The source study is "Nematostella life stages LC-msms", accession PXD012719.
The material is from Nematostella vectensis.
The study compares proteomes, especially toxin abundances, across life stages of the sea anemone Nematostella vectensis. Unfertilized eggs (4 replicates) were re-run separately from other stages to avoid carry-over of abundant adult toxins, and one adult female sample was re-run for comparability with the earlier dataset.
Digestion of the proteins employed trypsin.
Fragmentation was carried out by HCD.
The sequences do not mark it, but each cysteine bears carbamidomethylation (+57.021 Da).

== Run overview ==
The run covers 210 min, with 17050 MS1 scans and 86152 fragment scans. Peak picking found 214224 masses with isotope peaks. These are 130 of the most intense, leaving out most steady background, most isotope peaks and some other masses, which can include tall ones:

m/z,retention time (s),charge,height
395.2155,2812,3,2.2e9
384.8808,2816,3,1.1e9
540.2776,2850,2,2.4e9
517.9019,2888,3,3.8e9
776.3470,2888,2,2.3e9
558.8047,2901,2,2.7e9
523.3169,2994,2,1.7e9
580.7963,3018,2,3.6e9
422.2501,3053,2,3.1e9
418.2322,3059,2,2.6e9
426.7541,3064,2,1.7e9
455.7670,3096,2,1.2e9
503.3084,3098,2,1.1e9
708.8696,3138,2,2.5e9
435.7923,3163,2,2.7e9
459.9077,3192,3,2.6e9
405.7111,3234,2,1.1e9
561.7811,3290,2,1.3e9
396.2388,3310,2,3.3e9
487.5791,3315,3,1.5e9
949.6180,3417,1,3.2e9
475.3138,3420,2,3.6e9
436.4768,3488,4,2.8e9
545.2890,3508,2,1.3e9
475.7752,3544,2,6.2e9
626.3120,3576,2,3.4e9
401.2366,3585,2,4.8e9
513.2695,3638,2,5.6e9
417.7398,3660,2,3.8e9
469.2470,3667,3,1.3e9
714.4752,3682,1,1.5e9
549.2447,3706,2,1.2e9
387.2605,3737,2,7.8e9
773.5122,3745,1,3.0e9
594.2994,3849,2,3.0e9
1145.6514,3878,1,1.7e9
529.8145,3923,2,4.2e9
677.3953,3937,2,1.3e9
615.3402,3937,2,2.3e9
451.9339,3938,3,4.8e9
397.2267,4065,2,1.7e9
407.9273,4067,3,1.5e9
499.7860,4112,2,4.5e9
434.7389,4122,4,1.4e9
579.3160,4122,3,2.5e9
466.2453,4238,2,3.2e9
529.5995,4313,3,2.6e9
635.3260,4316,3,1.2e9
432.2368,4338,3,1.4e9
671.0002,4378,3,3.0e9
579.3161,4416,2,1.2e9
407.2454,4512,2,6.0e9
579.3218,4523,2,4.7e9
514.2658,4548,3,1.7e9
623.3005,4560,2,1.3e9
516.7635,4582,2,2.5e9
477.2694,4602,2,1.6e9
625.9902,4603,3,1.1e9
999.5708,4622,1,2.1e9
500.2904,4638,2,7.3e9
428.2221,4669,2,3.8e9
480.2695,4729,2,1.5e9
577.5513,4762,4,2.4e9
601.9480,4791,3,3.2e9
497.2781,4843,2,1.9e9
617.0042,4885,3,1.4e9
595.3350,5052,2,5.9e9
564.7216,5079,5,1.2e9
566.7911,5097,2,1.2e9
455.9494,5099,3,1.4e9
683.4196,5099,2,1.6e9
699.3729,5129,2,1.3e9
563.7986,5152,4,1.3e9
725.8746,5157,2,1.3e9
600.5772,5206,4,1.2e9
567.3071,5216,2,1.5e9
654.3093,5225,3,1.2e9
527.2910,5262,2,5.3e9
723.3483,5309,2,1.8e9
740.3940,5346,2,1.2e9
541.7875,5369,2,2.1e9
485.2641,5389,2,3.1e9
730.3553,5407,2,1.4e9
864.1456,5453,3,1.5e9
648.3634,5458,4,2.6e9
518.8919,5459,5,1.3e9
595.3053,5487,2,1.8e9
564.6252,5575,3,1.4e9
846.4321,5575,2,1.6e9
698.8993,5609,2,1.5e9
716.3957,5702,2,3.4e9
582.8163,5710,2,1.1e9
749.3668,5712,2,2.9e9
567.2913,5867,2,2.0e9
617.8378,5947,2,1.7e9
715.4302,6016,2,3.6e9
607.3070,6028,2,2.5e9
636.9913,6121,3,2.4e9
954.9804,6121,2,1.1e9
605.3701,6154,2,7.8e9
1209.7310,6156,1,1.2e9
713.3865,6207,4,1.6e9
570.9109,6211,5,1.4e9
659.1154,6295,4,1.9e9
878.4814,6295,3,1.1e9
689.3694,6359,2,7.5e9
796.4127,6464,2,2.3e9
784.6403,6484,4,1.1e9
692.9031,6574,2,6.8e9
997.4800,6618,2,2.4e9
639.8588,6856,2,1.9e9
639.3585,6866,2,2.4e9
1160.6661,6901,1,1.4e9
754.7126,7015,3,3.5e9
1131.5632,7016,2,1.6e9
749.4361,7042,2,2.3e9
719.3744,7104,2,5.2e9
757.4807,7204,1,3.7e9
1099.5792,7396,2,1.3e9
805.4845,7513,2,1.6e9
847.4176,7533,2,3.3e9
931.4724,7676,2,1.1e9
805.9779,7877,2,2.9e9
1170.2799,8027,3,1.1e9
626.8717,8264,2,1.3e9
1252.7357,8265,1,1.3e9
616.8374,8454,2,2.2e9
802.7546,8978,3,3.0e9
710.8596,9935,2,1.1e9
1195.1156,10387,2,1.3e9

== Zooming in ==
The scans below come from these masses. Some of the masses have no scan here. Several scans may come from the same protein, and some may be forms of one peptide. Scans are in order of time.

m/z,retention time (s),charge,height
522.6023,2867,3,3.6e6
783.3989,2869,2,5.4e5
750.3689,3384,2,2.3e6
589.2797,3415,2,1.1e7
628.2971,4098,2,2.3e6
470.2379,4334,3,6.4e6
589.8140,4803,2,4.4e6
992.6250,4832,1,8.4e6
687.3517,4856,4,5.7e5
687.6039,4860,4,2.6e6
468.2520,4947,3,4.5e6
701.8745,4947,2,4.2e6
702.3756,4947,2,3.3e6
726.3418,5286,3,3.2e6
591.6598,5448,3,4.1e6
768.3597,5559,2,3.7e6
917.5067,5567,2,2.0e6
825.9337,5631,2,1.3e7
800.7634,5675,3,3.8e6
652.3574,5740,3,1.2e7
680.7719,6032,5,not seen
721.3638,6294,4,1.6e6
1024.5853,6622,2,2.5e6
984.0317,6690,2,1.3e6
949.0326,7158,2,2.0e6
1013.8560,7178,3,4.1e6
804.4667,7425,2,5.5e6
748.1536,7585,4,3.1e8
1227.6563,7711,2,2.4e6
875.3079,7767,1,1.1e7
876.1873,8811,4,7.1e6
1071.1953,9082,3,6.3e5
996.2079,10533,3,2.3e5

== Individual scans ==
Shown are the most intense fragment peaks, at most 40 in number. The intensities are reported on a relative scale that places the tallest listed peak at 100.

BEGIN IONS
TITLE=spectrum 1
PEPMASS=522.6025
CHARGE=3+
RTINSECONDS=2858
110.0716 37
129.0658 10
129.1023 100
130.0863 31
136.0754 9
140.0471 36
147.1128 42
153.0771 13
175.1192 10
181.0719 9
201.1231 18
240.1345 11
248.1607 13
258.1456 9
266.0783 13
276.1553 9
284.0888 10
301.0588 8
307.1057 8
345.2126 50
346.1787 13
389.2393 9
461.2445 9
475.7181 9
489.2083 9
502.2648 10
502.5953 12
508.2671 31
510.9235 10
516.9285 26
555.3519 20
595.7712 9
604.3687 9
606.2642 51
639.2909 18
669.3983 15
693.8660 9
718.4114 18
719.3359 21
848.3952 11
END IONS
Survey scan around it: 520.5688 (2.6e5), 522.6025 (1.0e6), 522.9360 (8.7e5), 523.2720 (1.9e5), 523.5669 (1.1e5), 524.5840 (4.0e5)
ID: NYRGDIENSKIEK
Conf.: 0.99
From: MHD domain-containing protein (NEMVEDRAFT_v1g162648, A7RTW3)
Marked peaks: y1-H2O+ (129.10) | y1-NH3+ (130.09) | immonium Y (136.08) | y1+ (147.11) | y2-H2O+ (258.15) | y2+ (276.16) | y3+ (389.24) | p-NH3+++ (516.93) | y5+ (604.37) | b5+ (606.26) | y6+ (718.41) | b7+ (848.40)

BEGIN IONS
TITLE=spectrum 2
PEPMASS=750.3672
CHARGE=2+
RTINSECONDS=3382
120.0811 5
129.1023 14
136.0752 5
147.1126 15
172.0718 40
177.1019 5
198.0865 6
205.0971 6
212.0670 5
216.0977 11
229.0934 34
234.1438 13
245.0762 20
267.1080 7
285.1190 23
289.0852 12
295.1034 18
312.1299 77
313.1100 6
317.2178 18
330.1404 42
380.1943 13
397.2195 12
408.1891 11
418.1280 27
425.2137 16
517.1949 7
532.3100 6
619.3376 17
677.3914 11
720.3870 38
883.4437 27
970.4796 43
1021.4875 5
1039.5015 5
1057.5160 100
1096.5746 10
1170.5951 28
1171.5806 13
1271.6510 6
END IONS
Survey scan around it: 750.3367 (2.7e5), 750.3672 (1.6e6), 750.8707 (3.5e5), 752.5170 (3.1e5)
ID: NGGTISSYTSSQGLK
Conf.: 0.99
From: alanine transaminase (NEMVEDRAFT_v1g235651, A7SLG7)
Marked peaks: y1-H2O+ (129.10) | immonium Y (136.08) | y1+ (147.11) | b2+ (172.07) | SQ-H2O internal (198.09) | b3-NH3+ (212.07) | SQ internal (216.10) | b3+ (229.09) | b4-H2O+ (312.13) | b4-NH3+ (313.11) | y3+ (317.22) | b4+ (330.14) | b5-H2O+ (425.21) | y5+ (532.31) | y6+ (619.34) | y7+ (720.39) | y8+ (883.44) | y9+ (970.48) | y10-H2O+ (1039.50) | y10+ (1057.52) | y11+ (1170.60) | y12+ (1271.65)

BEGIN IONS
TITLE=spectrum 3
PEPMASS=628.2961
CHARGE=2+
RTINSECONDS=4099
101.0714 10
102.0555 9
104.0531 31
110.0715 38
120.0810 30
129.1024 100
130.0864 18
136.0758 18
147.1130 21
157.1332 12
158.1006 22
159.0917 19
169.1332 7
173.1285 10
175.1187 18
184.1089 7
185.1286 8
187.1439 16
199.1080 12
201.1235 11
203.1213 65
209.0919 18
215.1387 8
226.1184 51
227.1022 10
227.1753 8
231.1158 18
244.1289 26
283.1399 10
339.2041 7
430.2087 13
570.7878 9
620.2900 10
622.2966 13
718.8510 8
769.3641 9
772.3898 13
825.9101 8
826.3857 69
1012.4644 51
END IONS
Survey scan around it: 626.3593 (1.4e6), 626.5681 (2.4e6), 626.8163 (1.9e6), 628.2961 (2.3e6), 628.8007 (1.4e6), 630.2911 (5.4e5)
ID: DKWGFQMTSR
Conf.: 0.99
From: Beta-ureidopropionase (NEMVEDRAFT_v1g211696, A7SG03)
Marked peaks: immonium Q (101.07) | immonium M (104.05) | immonium F (120.08) | immonium W (159.09) | y1+ (175.12) | b2-H2O+ (226.12) | b2-NH3+ (227.10) | b2+ (244.13) | b3+ (430.21) | y9++ (570.79) | y5+ (622.30) | y6+ (769.36) | y7+ (826.39) | y8+ (1012.46)

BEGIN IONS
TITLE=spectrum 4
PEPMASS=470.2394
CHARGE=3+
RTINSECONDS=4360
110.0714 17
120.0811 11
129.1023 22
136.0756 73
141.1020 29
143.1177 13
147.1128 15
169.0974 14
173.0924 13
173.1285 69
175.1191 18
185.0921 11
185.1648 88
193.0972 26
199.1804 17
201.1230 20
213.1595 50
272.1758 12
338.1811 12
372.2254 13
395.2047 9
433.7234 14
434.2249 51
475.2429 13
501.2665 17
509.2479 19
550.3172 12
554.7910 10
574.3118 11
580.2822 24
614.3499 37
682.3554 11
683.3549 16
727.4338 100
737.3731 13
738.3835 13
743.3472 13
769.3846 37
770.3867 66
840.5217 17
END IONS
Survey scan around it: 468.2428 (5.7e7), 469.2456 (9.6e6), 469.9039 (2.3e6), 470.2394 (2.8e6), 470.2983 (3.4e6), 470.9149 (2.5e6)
ID: SILDNQYVHYR with an M+1 precursor
Conf.: 0.95
From: Acyl-CoA dehydrogenase 6 (NEMVEDRAFT_v1g247336, A7STN4)
Marked peaks: immonium H (110.07) | immonium Y (136.08) | a2+ (173.13) | y1+ (175.12) | b2+ (201.12) | y2+ (338.18) | y3+ (475.24) | y4+ (574.31) | y5+ (737.37)

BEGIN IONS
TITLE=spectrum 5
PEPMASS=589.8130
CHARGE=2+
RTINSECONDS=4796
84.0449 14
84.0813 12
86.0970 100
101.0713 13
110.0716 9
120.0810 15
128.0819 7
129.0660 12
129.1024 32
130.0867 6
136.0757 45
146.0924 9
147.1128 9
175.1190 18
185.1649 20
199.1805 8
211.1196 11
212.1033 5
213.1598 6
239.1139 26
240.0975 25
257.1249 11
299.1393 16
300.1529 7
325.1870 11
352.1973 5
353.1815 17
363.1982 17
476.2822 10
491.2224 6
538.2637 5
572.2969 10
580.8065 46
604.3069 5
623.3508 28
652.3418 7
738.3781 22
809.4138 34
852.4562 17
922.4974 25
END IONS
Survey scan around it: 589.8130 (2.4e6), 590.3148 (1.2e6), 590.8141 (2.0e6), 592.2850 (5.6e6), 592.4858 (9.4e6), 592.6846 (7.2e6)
ID: QQIADFISTR
Conf.: 0.99
From: alanine transaminase (NEMVEDRAFT_v1g235651, A7SLG7)
Marked peaks: immonium Q-NH3 (84.04) | immonium L/I (86.10) | a1+ (101.07) | immonium F (120.08) | y1+ (175.12) | b2-H2O+ (239.11) | b2-NH3+ (240.10) | b2+ (257.12) | IAD internal (300.15) | b3-H2O+ (352.20) | b3-NH3+ (353.18) | y3+ (363.20) | y4+ (476.28) | b5-H2O+ (538.26) | p-H2O++ (580.81) | y5+ (623.35) | y6+ (738.38) | y7+ (809.41) | y8+ (922.50)

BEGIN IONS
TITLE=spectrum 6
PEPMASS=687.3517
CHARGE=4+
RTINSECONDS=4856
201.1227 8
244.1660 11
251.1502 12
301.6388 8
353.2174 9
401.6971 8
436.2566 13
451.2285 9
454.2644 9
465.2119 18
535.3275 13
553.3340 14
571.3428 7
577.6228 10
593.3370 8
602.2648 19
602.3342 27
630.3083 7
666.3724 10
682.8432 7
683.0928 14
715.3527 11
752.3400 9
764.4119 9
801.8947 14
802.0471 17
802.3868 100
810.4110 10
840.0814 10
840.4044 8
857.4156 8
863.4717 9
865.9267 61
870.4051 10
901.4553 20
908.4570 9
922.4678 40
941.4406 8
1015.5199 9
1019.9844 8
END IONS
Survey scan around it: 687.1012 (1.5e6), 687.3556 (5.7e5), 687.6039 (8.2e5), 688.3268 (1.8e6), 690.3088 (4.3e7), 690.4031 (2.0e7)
ID: KVLHDLGEEYRDFQLVSLHCSAK with an M+2 precursor
Conf.: 0.90
From: alanine transaminase (NEMVEDRAFT_v1g235651, A7SLG7)
Marked peaks: y2-NH3+ (201.12) | LH internal (251.15) | y5++ (301.64) | y7++ (401.70) | y8++ (451.23) | y4+ (465.21) | b14+++ (577.62) | b5+ (593.34) | y5+ (602.26) | y6+ (715.35) | b13++ (801.89) | y20+++ (802.05) | y7+ (802.39) | b14-NH3++ (857.42) | b14++ (865.93) | y8+ (901.46) | b15++ (922.47) | b17++ (1015.52) | y17++ (1019.98)

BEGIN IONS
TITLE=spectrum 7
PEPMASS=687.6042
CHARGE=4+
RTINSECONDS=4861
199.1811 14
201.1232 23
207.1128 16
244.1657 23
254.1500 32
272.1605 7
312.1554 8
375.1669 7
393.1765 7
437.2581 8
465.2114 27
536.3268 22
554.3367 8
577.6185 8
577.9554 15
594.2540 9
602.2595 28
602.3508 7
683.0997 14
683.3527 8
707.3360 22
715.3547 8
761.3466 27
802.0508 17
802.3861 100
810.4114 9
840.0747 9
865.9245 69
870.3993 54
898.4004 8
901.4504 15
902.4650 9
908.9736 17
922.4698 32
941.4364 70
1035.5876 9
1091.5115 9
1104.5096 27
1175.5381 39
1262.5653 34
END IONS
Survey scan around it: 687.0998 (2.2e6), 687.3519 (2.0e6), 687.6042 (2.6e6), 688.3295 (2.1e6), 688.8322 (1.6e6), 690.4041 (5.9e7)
ID: KVLHDLGEEYRDFQLVSLHCSAK with an M+3 precursor
Conf.: 0.90
From: alanine transaminase (NEMVEDRAFT_v1g235651, A7SLG7)
Marked peaks: y2-NH3+ (201.12) | y4+ (465.21) | b14+++ (577.62) | b14+++ isotope (577.96) | y6+ (715.35) | y20+++ (802.05) | y7+ (802.39) | b14++ (865.92) | y8+ (901.45) | b15++ (922.47)

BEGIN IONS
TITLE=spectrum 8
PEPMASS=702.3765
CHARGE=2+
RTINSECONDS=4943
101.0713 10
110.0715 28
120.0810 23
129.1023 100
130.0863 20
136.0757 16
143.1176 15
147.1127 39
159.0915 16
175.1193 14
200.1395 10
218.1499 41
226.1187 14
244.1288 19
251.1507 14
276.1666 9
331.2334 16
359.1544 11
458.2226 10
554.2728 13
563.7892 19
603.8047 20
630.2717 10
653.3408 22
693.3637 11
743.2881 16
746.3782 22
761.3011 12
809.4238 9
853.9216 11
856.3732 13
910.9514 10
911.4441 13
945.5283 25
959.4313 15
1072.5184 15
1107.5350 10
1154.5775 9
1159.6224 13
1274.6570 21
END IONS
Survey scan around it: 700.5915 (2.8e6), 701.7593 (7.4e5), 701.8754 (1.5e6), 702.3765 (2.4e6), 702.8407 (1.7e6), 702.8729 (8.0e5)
ID: KDDVGDVTELLAK with an M+1 precursor
Conf.: 0.99
From: Ran GTPase-activating protein 1 (NEMVEDRAFT_v1g218953, A7SXB3)
Marked peaks: y1-H2O+ (129.10) | y1-NH3+ (130.09) | y1+ (147.11) | y2-H2O+ (200.14) | y2+ (218.15) | b2-H2O+ (226.12) | b2+ (244.13) | y3+ (331.23) | b3+ (359.15) | b4+ (458.22) | b6+ (630.27) | p-NH3++ (693.36) | y9+ (945.53) | b9+ (959.43) | b10+ (1072.52) | y11+ (1159.62) | y12+ (1274.66)

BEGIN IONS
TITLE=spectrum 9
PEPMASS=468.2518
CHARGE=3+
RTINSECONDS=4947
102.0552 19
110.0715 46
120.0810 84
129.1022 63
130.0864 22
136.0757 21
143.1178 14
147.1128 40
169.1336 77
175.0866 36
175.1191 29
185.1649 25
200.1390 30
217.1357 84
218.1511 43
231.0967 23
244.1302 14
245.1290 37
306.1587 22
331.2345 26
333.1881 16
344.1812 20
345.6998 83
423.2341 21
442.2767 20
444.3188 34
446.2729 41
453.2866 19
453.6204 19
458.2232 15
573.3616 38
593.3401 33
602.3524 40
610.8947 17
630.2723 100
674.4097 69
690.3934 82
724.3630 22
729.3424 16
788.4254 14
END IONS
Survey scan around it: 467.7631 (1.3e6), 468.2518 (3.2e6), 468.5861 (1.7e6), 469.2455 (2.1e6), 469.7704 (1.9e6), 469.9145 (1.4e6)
ID: KDDVGDVTELLAK
Conf.: 0.99
From: Ran GTPase-activating protein 1 (NEMVEDRAFT_v1g218953, A7SXB3)
Marked peaks: immonium E (102.06) | y1-H2O+ (129.10) | y1-NH3+ (130.09) | y1+ (147.11) | y2-H2O+ (200.14) | y2+ (218.15) | b2+ (244.13) | y3+ (331.23) | TEL internal (344.18) | y4+ (444.32) | b4+ (458.22) | y5+ (573.36) | b6+ (630.27) | y6+ (674.41) | b7+ (729.34)

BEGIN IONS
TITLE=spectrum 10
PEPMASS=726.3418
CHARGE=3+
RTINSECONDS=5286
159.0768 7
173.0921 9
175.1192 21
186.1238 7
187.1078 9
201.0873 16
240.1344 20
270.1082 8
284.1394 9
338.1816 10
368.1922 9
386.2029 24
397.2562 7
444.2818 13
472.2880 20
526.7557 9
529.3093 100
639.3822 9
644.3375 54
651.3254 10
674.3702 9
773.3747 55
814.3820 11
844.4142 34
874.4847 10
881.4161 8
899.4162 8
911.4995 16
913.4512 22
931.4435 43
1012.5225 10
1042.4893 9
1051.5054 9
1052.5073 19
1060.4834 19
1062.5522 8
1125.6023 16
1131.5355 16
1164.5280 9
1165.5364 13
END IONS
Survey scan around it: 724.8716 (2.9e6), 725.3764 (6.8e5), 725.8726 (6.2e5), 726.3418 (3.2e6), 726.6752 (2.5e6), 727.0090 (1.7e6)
ID: EKQPWTEFAESAEDGPTVR
Conf.: 0.99
From: Beta-ureidopropionase (NEMVEDRAFT_v1g211696, A7SG03)
Marked peaks: SA internal (159.08) | AE-CO internal (173.09) | y1+ (175.12) | AE internal (201.09) | b2-H2O+ (240.13) | DGP internal (270.11) | PW internal (284.14) | b3-H2O+ (368.19) | b3+ (386.20) | y4+ (472.29) | y5+ (529.31) | y6+ (644.34) | b5-H2O+ (651.33) | y7+ (773.37) | y8+ (844.41) | b7-H2O+ (881.42) | b7+ (899.42) | y9-H2O+ (913.45) | y9+ (931.44) | y10-H2O+ (1042.49) | y10+ (1060.48) | y11+ (1131.54)

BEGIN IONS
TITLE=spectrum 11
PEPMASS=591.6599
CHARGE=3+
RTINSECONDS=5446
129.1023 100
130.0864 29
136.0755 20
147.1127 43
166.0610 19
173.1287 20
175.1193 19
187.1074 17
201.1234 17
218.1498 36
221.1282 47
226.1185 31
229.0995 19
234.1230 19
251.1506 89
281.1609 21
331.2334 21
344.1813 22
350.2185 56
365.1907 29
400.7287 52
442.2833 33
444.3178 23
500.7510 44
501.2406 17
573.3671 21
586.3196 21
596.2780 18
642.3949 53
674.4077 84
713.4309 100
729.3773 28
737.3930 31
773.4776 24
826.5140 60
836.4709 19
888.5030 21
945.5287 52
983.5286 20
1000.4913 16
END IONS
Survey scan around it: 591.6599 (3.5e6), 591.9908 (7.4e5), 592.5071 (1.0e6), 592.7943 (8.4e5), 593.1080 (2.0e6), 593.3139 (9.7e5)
Against scan 9, this peptide measures about 370.22 Da heavier. Shared peaks include that scan's y1+, y2+, y3+, y4+ and y6+. Shifted by that mass: that scan's b6+ to 1000.49 (b9+ here).
ID: [Acetyl]-SLKKDDVGDVTELLAK
Conf.: 0.99
From: Ran GTPase-activating protein 1 (NEMVEDRAFT_v1g218953, A7SXB3)
Marked peaks: y1-H2O+ (129.10) | y1-NH3+ (130.09) | y1+ (147.11) | y2-NH3+ (201.12) | y2+ (218.15) | y3+ (331.23) | TEL internal (344.18) | b6++ (365.19) | y4+ (444.32) | b9++ (500.75) | y6+ (674.41) | b6+ (729.38) | y7+ (773.48) | y8+ (888.50) | y9+ (945.53) | b9+ (1000.49)

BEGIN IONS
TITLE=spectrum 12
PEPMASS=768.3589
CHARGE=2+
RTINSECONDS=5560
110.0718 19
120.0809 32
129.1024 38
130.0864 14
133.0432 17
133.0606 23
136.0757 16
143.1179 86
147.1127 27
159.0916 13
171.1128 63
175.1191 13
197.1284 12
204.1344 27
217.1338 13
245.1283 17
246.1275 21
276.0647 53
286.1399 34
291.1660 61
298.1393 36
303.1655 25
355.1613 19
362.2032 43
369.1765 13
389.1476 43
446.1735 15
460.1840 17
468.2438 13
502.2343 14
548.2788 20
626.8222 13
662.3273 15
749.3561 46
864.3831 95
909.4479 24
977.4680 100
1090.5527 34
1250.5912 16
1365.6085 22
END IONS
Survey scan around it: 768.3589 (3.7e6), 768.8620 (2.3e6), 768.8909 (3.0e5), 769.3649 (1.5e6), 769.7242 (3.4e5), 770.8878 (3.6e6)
ID: AVDCLLDSNWASGK
Conf.: 0.99
From: Translocation protein SEC62 (NEMVEDRAFT_v1g159983, A7RL65)
Marked peaks: y1-H2O+ (129.10) | y1-NH3+ (130.09) | immonium C(cam) (133.04) | a2+ (143.12) | y1+ (147.11) | immonium W (159.09) | b2+ (171.11) | y2+ (204.13) | DC internal (276.06) | b3+ (286.14) | y3+ (291.17) | y4+ (362.20) | DCL internal (389.15) | b4+ (446.17) | DCLL internal (502.23) | y5+ (548.28) | y6+ (662.33) | y7+ (749.36) | y8+ (864.38) | y9+ (977.47) | y10+ (1090.55) | y11+ (1250.59) | y12+ (1365.61)

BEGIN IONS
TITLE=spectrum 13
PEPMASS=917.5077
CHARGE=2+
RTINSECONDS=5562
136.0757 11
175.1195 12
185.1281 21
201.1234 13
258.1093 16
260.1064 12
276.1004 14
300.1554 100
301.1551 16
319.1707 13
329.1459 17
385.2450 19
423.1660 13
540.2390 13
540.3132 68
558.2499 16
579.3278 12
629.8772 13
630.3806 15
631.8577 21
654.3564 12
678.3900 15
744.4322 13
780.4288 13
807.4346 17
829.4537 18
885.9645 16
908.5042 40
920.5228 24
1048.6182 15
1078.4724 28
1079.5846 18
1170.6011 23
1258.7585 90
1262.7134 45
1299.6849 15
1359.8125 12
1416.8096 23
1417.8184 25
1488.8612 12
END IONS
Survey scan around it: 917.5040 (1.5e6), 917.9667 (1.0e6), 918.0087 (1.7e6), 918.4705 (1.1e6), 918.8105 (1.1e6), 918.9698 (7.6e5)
ID: SSTAAGTPLKLEVFISGR
Conf.: 0.99
From: Ran GTPase-activating protein 1 (NEMVEDRAFT_v1g218953, A7SXB3)
Marked peaks: y1+ (175.12) | b3-H2O+ (258.11) | y3+ (319.17) | b4-H2O+ (329.15) | b7-H2O+ (558.25) | y5+ (579.33) | y11++ (629.88) | y11++ isotope (630.38) | y6+ (678.39) | y14++ (744.43) | y7+ (807.43) | p-H2O++ (908.50) | y8+ (920.52) | y9+ (1048.62) | y11+ (1258.76) | y12+ (1359.81) | y13+ (1416.81) | y13+ isotope (1417.82)

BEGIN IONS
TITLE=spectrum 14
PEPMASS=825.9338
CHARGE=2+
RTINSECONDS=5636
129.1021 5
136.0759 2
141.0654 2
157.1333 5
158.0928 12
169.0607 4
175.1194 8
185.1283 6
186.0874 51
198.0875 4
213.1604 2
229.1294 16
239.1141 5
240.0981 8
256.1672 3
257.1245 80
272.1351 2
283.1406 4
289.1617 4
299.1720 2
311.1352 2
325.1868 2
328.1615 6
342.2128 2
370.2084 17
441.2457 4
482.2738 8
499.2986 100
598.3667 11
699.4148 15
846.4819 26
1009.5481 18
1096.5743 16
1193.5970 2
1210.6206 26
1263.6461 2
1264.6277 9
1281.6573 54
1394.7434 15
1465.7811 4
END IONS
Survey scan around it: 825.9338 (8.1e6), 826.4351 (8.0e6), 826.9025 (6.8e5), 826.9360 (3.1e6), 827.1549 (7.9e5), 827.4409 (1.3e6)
ID: NAAIANSYFTVPINR
Conf.: 0.99
From: Beta-ureidopropionase (NEMVEDRAFT_v1g211696, A7SG03)
Marked peaks: immonium Y (136.08) | AI-CO internal (157.13) | a2+ (158.09) | b2-NH3+ (169.06) | y1+ (175.12) | AI internal (185.13) | b2+ (186.09) | a3+ (229.13) | b3-H2O+ (239.11) | b3-NH3+ (240.10) | AAI internal (256.17) | b3+ (257.12) | y2-NH3+ (272.14) | y2+ (289.16) | IAN internal (299.17) | PIN internal (325.19) | a4+ (342.21) | b4+ (370.21) | b5+ (441.25) | y4-NH3+ (482.27) | y4+ (499.30) | y5+ (598.37) | y6+ (699.41) | y7+ (846.48) | y8+ (1009.55) | y9+ (1096.57) | y10-NH3+ (1193.60) | y10+ (1210.62) | y11-H2O+ (1263.65) | y11-NH3+ (1264.63) | y11+ (1281.66) | y12+ (1394.74) | y13+ (1465.78)

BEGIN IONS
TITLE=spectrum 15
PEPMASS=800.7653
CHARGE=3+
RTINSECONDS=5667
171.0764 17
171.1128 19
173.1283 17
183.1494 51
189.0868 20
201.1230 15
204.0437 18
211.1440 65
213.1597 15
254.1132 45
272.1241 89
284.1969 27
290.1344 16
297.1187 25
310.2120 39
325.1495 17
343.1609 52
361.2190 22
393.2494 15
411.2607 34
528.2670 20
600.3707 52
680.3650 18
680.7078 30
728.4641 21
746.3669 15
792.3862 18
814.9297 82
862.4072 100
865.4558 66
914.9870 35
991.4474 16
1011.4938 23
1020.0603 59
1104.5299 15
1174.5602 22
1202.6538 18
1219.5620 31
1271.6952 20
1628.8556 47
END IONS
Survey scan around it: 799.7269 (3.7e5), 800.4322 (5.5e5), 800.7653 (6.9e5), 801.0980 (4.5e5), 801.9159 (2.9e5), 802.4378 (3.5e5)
ID: none found

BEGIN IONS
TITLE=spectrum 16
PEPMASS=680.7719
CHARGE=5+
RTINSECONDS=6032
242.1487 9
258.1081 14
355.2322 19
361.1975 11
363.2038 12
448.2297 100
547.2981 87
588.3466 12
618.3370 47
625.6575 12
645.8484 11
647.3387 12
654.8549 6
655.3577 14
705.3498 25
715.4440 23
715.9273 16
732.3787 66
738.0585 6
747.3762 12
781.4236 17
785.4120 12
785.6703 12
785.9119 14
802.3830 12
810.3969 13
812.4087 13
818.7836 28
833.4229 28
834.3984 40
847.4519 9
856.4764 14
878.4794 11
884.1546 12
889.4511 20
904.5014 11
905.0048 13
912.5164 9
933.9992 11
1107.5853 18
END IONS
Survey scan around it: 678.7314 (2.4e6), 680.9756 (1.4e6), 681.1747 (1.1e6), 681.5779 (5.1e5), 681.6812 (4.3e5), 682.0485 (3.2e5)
ID: ILQEYITQEGHKLELAPKPPPALTNAVSWR
Conf.: 0.90
From: MHD domain-containing protein (NEMVEDRAFT_v1g162648, A7RTW3)
Marked peaks: LQ internal (242.15) | QE internal (258.11) | b3+ (355.23) | y2+ (361.20) | PPPA internal (363.20) | y3+ (448.23) | y4+ (547.30) | PKPPPA internal (588.35) | y5+ (618.34) | y12-H2O++ (645.85) | b5+ (647.34) | y12++ (654.85) | b17+++ (655.36) | y6+ (732.38) | b22+++ (818.78) | y7+ (833.42) | b23+++ (856.48) | b16++ (934.00)

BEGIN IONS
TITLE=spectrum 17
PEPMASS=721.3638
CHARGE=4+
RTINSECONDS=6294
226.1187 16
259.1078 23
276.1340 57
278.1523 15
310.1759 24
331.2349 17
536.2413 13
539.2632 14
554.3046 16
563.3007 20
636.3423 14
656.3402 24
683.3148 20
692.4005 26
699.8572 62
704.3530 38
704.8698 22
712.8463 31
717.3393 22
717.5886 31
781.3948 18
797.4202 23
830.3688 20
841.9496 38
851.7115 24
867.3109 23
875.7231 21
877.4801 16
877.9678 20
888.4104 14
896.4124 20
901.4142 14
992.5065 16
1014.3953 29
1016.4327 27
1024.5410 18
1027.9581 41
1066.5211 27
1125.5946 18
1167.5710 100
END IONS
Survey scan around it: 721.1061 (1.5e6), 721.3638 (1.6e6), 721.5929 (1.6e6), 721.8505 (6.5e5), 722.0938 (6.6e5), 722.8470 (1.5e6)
ID: VHCCFYFIAPTGHGLKPLDIEFMK with an M+2 precursor
Conf.: 0.85
From: Septin-type G domain-containing protein (NEMVEDRAFT_v1g130720, A7ST61)
Marked peaks: y2+ (278.15) | y15++ (841.95) | y16++ (877.48) | y8+ (992.51) | b7+ (1014.40)

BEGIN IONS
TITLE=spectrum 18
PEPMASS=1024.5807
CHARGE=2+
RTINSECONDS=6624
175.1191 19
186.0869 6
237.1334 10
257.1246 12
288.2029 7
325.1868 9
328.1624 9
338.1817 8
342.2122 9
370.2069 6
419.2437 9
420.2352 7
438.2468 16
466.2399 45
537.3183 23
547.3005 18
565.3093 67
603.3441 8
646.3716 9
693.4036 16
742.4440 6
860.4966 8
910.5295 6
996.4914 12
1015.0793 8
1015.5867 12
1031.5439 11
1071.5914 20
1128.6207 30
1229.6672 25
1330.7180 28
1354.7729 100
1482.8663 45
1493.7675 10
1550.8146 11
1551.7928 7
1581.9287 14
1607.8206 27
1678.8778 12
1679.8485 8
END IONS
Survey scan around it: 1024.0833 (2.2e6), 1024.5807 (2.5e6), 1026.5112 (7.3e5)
ID: LNTHVKPLIWIESVIER with an M+1 precursor
Conf.: 0.90
From: MHD domain-containing protein (NEMVEDRAFT_v1g162648, A7RTW3)
Marked peaks: y1+ (175.12) | HV internal (237.13) | THV internal (338.18) | a4+ (438.25) | b4+ (466.24) | b5-H2O+ (547.30) | b5+ (565.31) | y5+ (603.34) | b6+ (693.40) | y15++ (910.53) | p-H2O++ (1015.08) | p-H2O++ isotope (1015.59) | y8+ (1031.54) | y11+ (1354.77) | y12+ (1482.87) | y13+ (1581.93)

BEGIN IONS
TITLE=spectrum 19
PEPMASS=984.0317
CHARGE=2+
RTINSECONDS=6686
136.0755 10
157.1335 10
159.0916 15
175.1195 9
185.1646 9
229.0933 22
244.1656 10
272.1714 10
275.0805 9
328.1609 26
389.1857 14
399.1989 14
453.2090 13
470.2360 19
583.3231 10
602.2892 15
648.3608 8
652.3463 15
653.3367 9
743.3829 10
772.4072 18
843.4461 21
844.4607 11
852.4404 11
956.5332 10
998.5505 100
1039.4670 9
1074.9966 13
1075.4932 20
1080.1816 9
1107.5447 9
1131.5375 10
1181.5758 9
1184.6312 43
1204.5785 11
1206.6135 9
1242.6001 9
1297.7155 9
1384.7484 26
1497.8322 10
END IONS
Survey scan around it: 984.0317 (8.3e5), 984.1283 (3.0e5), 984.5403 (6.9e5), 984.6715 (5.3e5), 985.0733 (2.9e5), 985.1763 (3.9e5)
ID: NNVAAISLWPGPVSTEAIK
Conf.: 0.99
From: Dehydrogenase/reductase SDR family member 1 (NEMVEDRAFT_v1g172704, A7SP30)
Marked peaks: immonium W (159.09) | b2+ (229.09) | b3+ (328.16) | b4+ (399.20) | b5-NH3+ (453.21) | b5+ (470.24) | b6+ (583.32) | y6+ (648.36) | b7-H2O+ (652.35) | y10+ (998.55) | y11+ (1184.63) | y12+ (1297.72) | y13+ (1384.75) | y14+ (1497.83)

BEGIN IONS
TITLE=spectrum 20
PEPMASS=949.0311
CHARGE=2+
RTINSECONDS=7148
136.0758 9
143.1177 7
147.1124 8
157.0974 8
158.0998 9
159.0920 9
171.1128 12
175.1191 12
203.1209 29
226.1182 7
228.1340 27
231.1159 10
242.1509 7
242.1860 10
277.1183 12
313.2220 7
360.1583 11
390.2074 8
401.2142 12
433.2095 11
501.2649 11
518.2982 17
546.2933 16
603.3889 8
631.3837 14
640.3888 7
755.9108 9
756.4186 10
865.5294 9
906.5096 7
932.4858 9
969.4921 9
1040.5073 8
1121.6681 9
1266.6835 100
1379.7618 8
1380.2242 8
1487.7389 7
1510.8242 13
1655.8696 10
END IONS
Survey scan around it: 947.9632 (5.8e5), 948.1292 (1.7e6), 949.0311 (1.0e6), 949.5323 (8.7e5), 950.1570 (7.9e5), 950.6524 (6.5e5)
ID: LKFEIPYFTVSGIQVR
Conf.: 0.90
From: MHD domain-containing protein (NEMVEDRAFT_v1g162648, A7RTW3)
Marked peaks: immonium Y (136.08) | y1+ (175.12) | b2+ (242.19) | b4-NH3+ (501.26) | b4+ (518.30) | a5+ (603.39) | b5+ (631.38) | y11+ (1266.68) | y12+ (1379.76) | y14+ (1655.87)

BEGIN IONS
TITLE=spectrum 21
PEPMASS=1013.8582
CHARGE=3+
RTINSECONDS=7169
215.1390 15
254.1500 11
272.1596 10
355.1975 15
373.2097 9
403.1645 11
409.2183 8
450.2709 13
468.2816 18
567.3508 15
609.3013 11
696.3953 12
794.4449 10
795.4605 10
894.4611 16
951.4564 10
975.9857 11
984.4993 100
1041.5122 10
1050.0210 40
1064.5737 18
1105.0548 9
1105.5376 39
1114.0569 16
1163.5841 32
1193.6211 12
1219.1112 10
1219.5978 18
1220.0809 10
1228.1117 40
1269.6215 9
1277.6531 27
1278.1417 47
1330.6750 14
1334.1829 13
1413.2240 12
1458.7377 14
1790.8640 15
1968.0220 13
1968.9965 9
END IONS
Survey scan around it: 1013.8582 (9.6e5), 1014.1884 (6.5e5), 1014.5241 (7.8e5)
ID: TIGTLVEVQMPQNGIQHEGITALAESFR
Conf.: 0.99
From: Ran GTPase-activating protein 1 (NEMVEDRAFT_v1g218953, A7SXB3)
Marked peaks: b2+ (215.14) | b3-H2O+ (254.15) | b3+ (272.16) | b4-H2O+ (355.20) | b4+ (373.21) | y3+ (409.22) | b5-H2O+ (468.28) | b6-H2O+ (567.35) | y5+ (609.30) | b7-H2O+ (696.40) | b8-H2O+ (795.46) | y8+ (894.46) | y18-NH3++ (975.99) | y18++ (984.50) | y19-NH3++ (1041.51) | y19++ (1050.02) | y10+ (1064.57) | y20-H2O++ (1105.05) | y20-NH3++ (1105.54) | y20++ (1114.06) | y21++ (1163.58) | y11+ (1193.62) | y22-H2O++ (1219.11) | y22-NH3++ (1219.60) | y22++ (1228.11) | y23++ (1277.65) | y12+ (1330.68) | y24++ (1334.18) | y26++ (1413.22) | y13+ (1458.74) | y18+ (1968.02)

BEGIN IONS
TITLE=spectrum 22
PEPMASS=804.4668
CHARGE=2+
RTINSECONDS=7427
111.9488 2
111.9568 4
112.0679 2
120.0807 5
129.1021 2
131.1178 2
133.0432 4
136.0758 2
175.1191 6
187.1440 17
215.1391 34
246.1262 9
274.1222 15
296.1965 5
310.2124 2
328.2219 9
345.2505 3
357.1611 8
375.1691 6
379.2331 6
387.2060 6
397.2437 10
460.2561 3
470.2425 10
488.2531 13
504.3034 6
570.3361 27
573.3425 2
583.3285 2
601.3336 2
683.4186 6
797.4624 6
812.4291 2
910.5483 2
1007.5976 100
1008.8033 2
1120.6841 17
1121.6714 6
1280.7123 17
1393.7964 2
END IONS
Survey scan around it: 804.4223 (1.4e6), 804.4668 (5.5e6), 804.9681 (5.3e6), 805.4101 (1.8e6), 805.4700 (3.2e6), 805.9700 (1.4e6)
ID: TLICLPLNLPGIQR
Conf.: 0.99
From: Acyl-CoA dehydrogenase 6 (NEMVEDRAFT_v1g247336, A7STN4)
Marked peaks: immonium C(cam) (133.04) | y1+ (175.12) | a2+ (187.14) | b2+ (215.14) | IC-CO internal (246.13) | IC internal (274.12) | b3-H2O+ (310.21) | b3+ (328.22) | LIC internal (387.21) | a4+ (460.26) | b4-H2O+ (470.24) | b4+ (488.25) | y9++ (504.30) | y5+ (570.34) | a5+ (573.34) | b5-H2O+ (583.33) | b5+ (601.33) | y6+ (683.42) | y7+ (797.46) | y8+ (910.55) | y9+ (1007.60) | y10+ (1120.68) | y11+ (1280.71) | y12+ (1393.80)

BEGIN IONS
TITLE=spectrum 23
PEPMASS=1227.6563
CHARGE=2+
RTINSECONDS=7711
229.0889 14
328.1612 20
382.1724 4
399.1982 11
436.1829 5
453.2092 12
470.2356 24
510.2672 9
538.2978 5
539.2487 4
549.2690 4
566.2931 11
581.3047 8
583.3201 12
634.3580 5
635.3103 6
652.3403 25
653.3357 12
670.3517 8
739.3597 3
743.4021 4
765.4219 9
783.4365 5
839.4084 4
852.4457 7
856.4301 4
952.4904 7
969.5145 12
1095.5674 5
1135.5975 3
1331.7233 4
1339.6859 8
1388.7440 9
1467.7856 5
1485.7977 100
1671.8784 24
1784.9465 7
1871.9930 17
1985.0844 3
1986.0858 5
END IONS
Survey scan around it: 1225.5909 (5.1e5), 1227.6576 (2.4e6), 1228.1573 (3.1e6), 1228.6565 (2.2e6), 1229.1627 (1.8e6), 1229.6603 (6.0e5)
Against scan 19, the neutral mass is about 487.25 Da heavier. The peaks in common include scan 19's b3+, b4+, b5+ and b6+. Shifted by that mass: scan 19's y6+ to 1135.60 (y10+ here), y10+ to 1485.80 (y14+ here), y11+ to 1671.88 (y15+ here), y12+ to 1784.95 (y16+ here), y13+ to 1871.99 (y17+ here).
ID: NNVAAISLWPGPVSTEAIKDMLK
Conf.: 0.99
From: Dehydrogenase/reductase SDR family member 1 (NEMVEDRAFT_v1g172704, A7SP30)
Marked peaks: b3+ (328.16) | b4-NH3+ (382.17) | b4+ (399.20) | b5-NH3+ (453.21) | b5+ (470.24) | b6-NH3+ (566.29) | b6+ (583.32) | y5+ (634.36) | b7-H2O+ (652.34) | b7+ (670.35) | y14++ (743.40) | b8-H2O+ (765.42) | b8+ (783.44) | b9-NH3+ (952.49) | b9+ (969.51) | y10+ (1135.60) | y12+ (1331.72) | y13+ (1388.74) | y14-H2O+ (1467.79) | y14+ (1485.80) | y15+ (1671.88) | y16+ (1784.95) | y17+ (1871.99) | y18+ (1985.08) | y18+ isotope (1986.09)

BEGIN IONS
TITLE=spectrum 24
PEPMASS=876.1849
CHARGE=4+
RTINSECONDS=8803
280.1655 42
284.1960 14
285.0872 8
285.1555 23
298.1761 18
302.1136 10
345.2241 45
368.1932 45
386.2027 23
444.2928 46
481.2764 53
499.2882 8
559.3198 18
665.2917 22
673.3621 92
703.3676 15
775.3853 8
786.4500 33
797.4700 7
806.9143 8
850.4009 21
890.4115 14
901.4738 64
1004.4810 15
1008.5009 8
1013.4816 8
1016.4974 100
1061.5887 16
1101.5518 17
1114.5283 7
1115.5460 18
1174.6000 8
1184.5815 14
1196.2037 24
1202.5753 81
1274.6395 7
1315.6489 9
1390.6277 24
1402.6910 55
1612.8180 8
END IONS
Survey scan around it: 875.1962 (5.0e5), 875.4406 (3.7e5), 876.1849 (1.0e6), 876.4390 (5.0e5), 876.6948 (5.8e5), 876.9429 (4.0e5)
ID: GVQTIFETYGKPFYEQ[Deamidated]PISLWDDINDVGLR
Conf.: 0.50
Other candidates: GVQTIFETYGKPFYEQPISLWDDINDVGLR with an M+1 precursor, probability 0.40
From: Dehydrogenase/reductase SDR family member 1 (NEMVEDRAFT_v1g172704, A7SP30)
Marked peaks under the best match: y5++ (280.17) | b3+ (285.16) | PIS internal (298.18) | WD internal (302.11) | y3+ (345.22) | b4-H2O+ (368.19) | b4+ (386.20) | y4+ (444.29) | b5-H2O+ (481.28) | b5+ (499.29) | y5+ (559.32) | y6+ (673.36) | b7+ (775.39) | y7+ (786.45) | y14++ (806.91) | y8+ (901.47) | y17-H2O++ (1008.50) | y9+ (1016.50) | y10-H2O+ (1184.58) | y10+ (1202.58) | y11+ (1315.65) | y12+ (1402.69) | y14+ (1612.82)

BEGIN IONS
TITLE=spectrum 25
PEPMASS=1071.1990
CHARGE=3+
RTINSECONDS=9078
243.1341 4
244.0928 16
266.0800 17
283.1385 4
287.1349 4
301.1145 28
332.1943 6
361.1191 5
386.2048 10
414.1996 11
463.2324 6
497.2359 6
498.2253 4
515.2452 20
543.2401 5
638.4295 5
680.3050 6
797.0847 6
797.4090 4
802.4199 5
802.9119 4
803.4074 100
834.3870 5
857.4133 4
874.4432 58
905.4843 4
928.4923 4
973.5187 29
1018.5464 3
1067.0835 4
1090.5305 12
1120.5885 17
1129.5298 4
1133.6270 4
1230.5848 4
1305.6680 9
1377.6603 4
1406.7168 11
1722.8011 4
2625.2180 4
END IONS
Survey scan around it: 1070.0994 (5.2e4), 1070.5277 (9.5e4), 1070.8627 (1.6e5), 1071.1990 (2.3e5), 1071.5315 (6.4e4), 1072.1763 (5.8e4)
ID: DQGLTPDSLYASELLEATGQFVAPGSVMGQK with an M+2 precursor
Conf.: 0.90
From: alanine transaminase (NEMVEDRAFT_v1g235651, A7SLG7)
Marked peaks: EL internal (243.13) | b2+ (244.09) | TGQ internal (287.13) | b3+ (301.11) | y3+ (332.19) | a4+ (386.20) | b4+ (414.20) | y4+ (463.23) | b5-H2O+ (497.24) | b5-NH3+ (498.23) | b5+ (515.25) | y8+ (803.41) | y9-NH3+ (857.41) | y9+ (874.44) | y10+ (973.52) | y11+ (1120.59) | b12-H2O+ (1230.58) | y13+ (1305.67) | y14+ (1406.72)

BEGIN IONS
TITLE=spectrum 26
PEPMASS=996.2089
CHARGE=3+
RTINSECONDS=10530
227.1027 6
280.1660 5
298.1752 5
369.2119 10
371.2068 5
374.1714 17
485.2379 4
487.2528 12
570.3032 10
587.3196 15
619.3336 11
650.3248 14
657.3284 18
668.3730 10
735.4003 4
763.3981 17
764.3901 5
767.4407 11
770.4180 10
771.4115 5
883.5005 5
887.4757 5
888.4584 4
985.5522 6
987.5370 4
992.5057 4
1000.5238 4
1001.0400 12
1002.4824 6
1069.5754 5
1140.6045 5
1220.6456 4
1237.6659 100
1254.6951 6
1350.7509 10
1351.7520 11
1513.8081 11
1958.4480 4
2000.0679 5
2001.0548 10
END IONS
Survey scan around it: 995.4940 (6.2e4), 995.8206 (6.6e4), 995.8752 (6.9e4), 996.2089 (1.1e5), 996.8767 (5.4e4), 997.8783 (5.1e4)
ID: AFPSLAWLVPEFLYIPAWLISANTHK with an M+2 precursor
Conf.: 0.90
From: Dehydrogenase/reductase SDR family member 1 (NEMVEDRAFT_v1g172704, A7SP30)
Marked peaks: PE internal (227.10) | PSL-H2O internal (280.17) | PSL internal (298.18) | PSLA internal (369.21) | LAW internal (371.21) | PEF internal (374.17) | PEFL internal (487.25) | y5+ (570.30) | b6+ (587.32) | y11++ (619.33) | y6+ (657.33) | PSLAWL internal (668.37) | PEFLYI internal (763.40) | y7+ (770.42) | y8+ (883.50) | y15++ (887.48) | b9+ (985.55) | y17++ (1000.52) | y9+ (1069.58) | y10+ (1140.60) | y11-NH3+ (1220.65) | y11+ (1237.67) | y12+ (1350.75) | y12+ isotope (1351.75) | y13+ (1513.81) | y17+ (2000.07) | y17+ isotope (2001.05)

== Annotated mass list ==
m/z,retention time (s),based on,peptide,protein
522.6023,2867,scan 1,NYRGDIENSKIEK,MHD domain-containing protein (A7RTW3)
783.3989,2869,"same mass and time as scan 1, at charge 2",NYRGDIENSKIEK,MHD domain-containing protein (A7RTW3)
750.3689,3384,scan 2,NGGTISSYTSSQGLK,alanine transaminase (A7SLG7)
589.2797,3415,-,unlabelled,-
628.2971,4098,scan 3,DKWGFQMTSR,Beta-ureidopropionase (A7SG03)
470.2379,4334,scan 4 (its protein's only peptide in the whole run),SILDNQYVHYR with an M+1 precursor,Acyl-CoA dehydrogenase 6 (A7STN4) (rests on one peptide)
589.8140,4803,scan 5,QQIADFISTR,alanine transaminase (A7SLG7)
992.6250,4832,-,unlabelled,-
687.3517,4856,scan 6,KVLHDLGEEYRDFQLVSLHCSAK with an M+2 precursor,alanine transaminase (A7SLG7)
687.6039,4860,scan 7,KVLHDLGEEYRDFQLVSLHCSAK with an M+3 precursor,alanine transaminase (A7SLG7)
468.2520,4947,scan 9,KDDVGDVTELLAK,Ran GTPase-activating protein 1 (A7SXB3)
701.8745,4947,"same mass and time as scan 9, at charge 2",KDDVGDVTELLAK,Ran GTPase-activating protein 1 (A7SXB3)
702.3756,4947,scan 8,KDDVGDVTELLAK with an M+1 precursor,Ran GTPase-activating protein 1 (A7SXB3)
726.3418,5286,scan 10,EKQPWTEFAESAEDGPTVR,Beta-ureidopropionase (A7SG03)
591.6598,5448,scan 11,[Acetyl]-SLKKDDVGDVTELLAK,Ran GTPase-activating protein 1 (A7SXB3)
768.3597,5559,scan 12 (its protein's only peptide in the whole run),AVDCLLDSNWASGK,Translocation protein SEC62 (A7RL65) (rests on one peptide)
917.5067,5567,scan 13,SSTAAGTPLKLEVFISGR,Ran GTPase-activating protein 1 (A7SXB3)
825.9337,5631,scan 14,NAAIANSYFTVPINR,Beta-ureidopropionase (A7SG03)
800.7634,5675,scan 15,unlabelled,-
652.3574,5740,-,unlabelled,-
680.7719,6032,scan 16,ILQEYITQEGHKLELAPKPPPALTNAVSWR,MHD domain-containing protein (A7RTW3)
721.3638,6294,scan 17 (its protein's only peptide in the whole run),VHCCFYFIAPTGHGLKPLDIEFMK with an M+2 precursor,Septin-type G domain-containing protein (A7ST61) (rests on one peptide)
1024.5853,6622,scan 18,LNTHVKPLIWIESVIER with an M+1 precursor,MHD domain-containing protein (A7RTW3)
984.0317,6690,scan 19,NNVAAISLWPGPVSTEAIK,Dehydrogenase/reductase SDR family member 1 (A7SP30)
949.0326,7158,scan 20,LKFEIPYFTVSGIQVR,MHD domain-containing protein (A7RTW3)
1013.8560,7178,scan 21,TIGTLVEVQMPQNGIQHEGITALAESFR,Ran GTPase-activating protein 1 (A7SXB3)
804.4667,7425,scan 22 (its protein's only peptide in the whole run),TLICLPLNLPGIQR,Acyl-CoA dehydrogenase 6 (A7STN4) (rests on one peptide)
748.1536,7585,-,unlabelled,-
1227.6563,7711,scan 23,NNVAAISLWPGPVSTEAIKDMLK,Dehydrogenase/reductase SDR family member 1 (A7SP30)
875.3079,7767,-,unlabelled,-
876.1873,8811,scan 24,GVQTIFETYGKPFYEQ[Deamidated]PISLWDDINDVGLR (uncertain),Dehydrogenase/reductase SDR family member 1 (A7SP30)
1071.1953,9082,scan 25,DQGLTPDSLYASELLEATGQFVAPGSVMGQK with an M+2 precursor,alanine transaminase (A7SLG7)
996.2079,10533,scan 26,AFPSLAWLVPEFLYIPAWLISANTHK with an M+2 precursor,Dehydrogenase/reductase SDR family member 1 (A7SP30)

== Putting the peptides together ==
- Scans 1, 16, 18 and 20: 4 peptides of MHD domain-containing protein (NEMVEDRAFT_v1g162648, A7RTW3). These scans cover residues 20-32, 131-160, 269-285 and 378-393 of its 423 residues.
- Scans 2, 5, 6, 7 and 25: 4 peptides of alanine transaminase (NEMVEDRAFT_v1g235651, A7SLG7). These scans cover residues 110-124, 128-137, 286-308 and 424-454 of its 491 residues.
- Scans 3, 10 and 14: 3 peptides of Beta-ureidopropionase (NEMVEDRAFT_v1g211696, A7SG03). These scans cover residues 130-148, 259-273 and 323-332 of its 359 residues.
- Scans 4 and 22: 2 peptides of Acyl-CoA dehydrogenase 6 (NEMVEDRAFT_v1g247336, A7STN4). These scans cover residues 226-239 and 318-328 of its 431 residues.
- Scans 8, 9, 11, 13 and 21: 4 peptides of Ran GTPase-activating protein 1 (NEMVEDRAFT_v1g218953, A7SXB3). These scans cover residues 2-17, 175-192 and 209-236 of its 355 residues.
- Scans 19, 23, 24 and 26: 4 peptides of Dehydrogenase/reductase SDR family member 1 (NEMVEDRAFT_v1g172704, A7SP30). These scans cover residues 99-128, 187-209 and 284-309 of its 317 residues.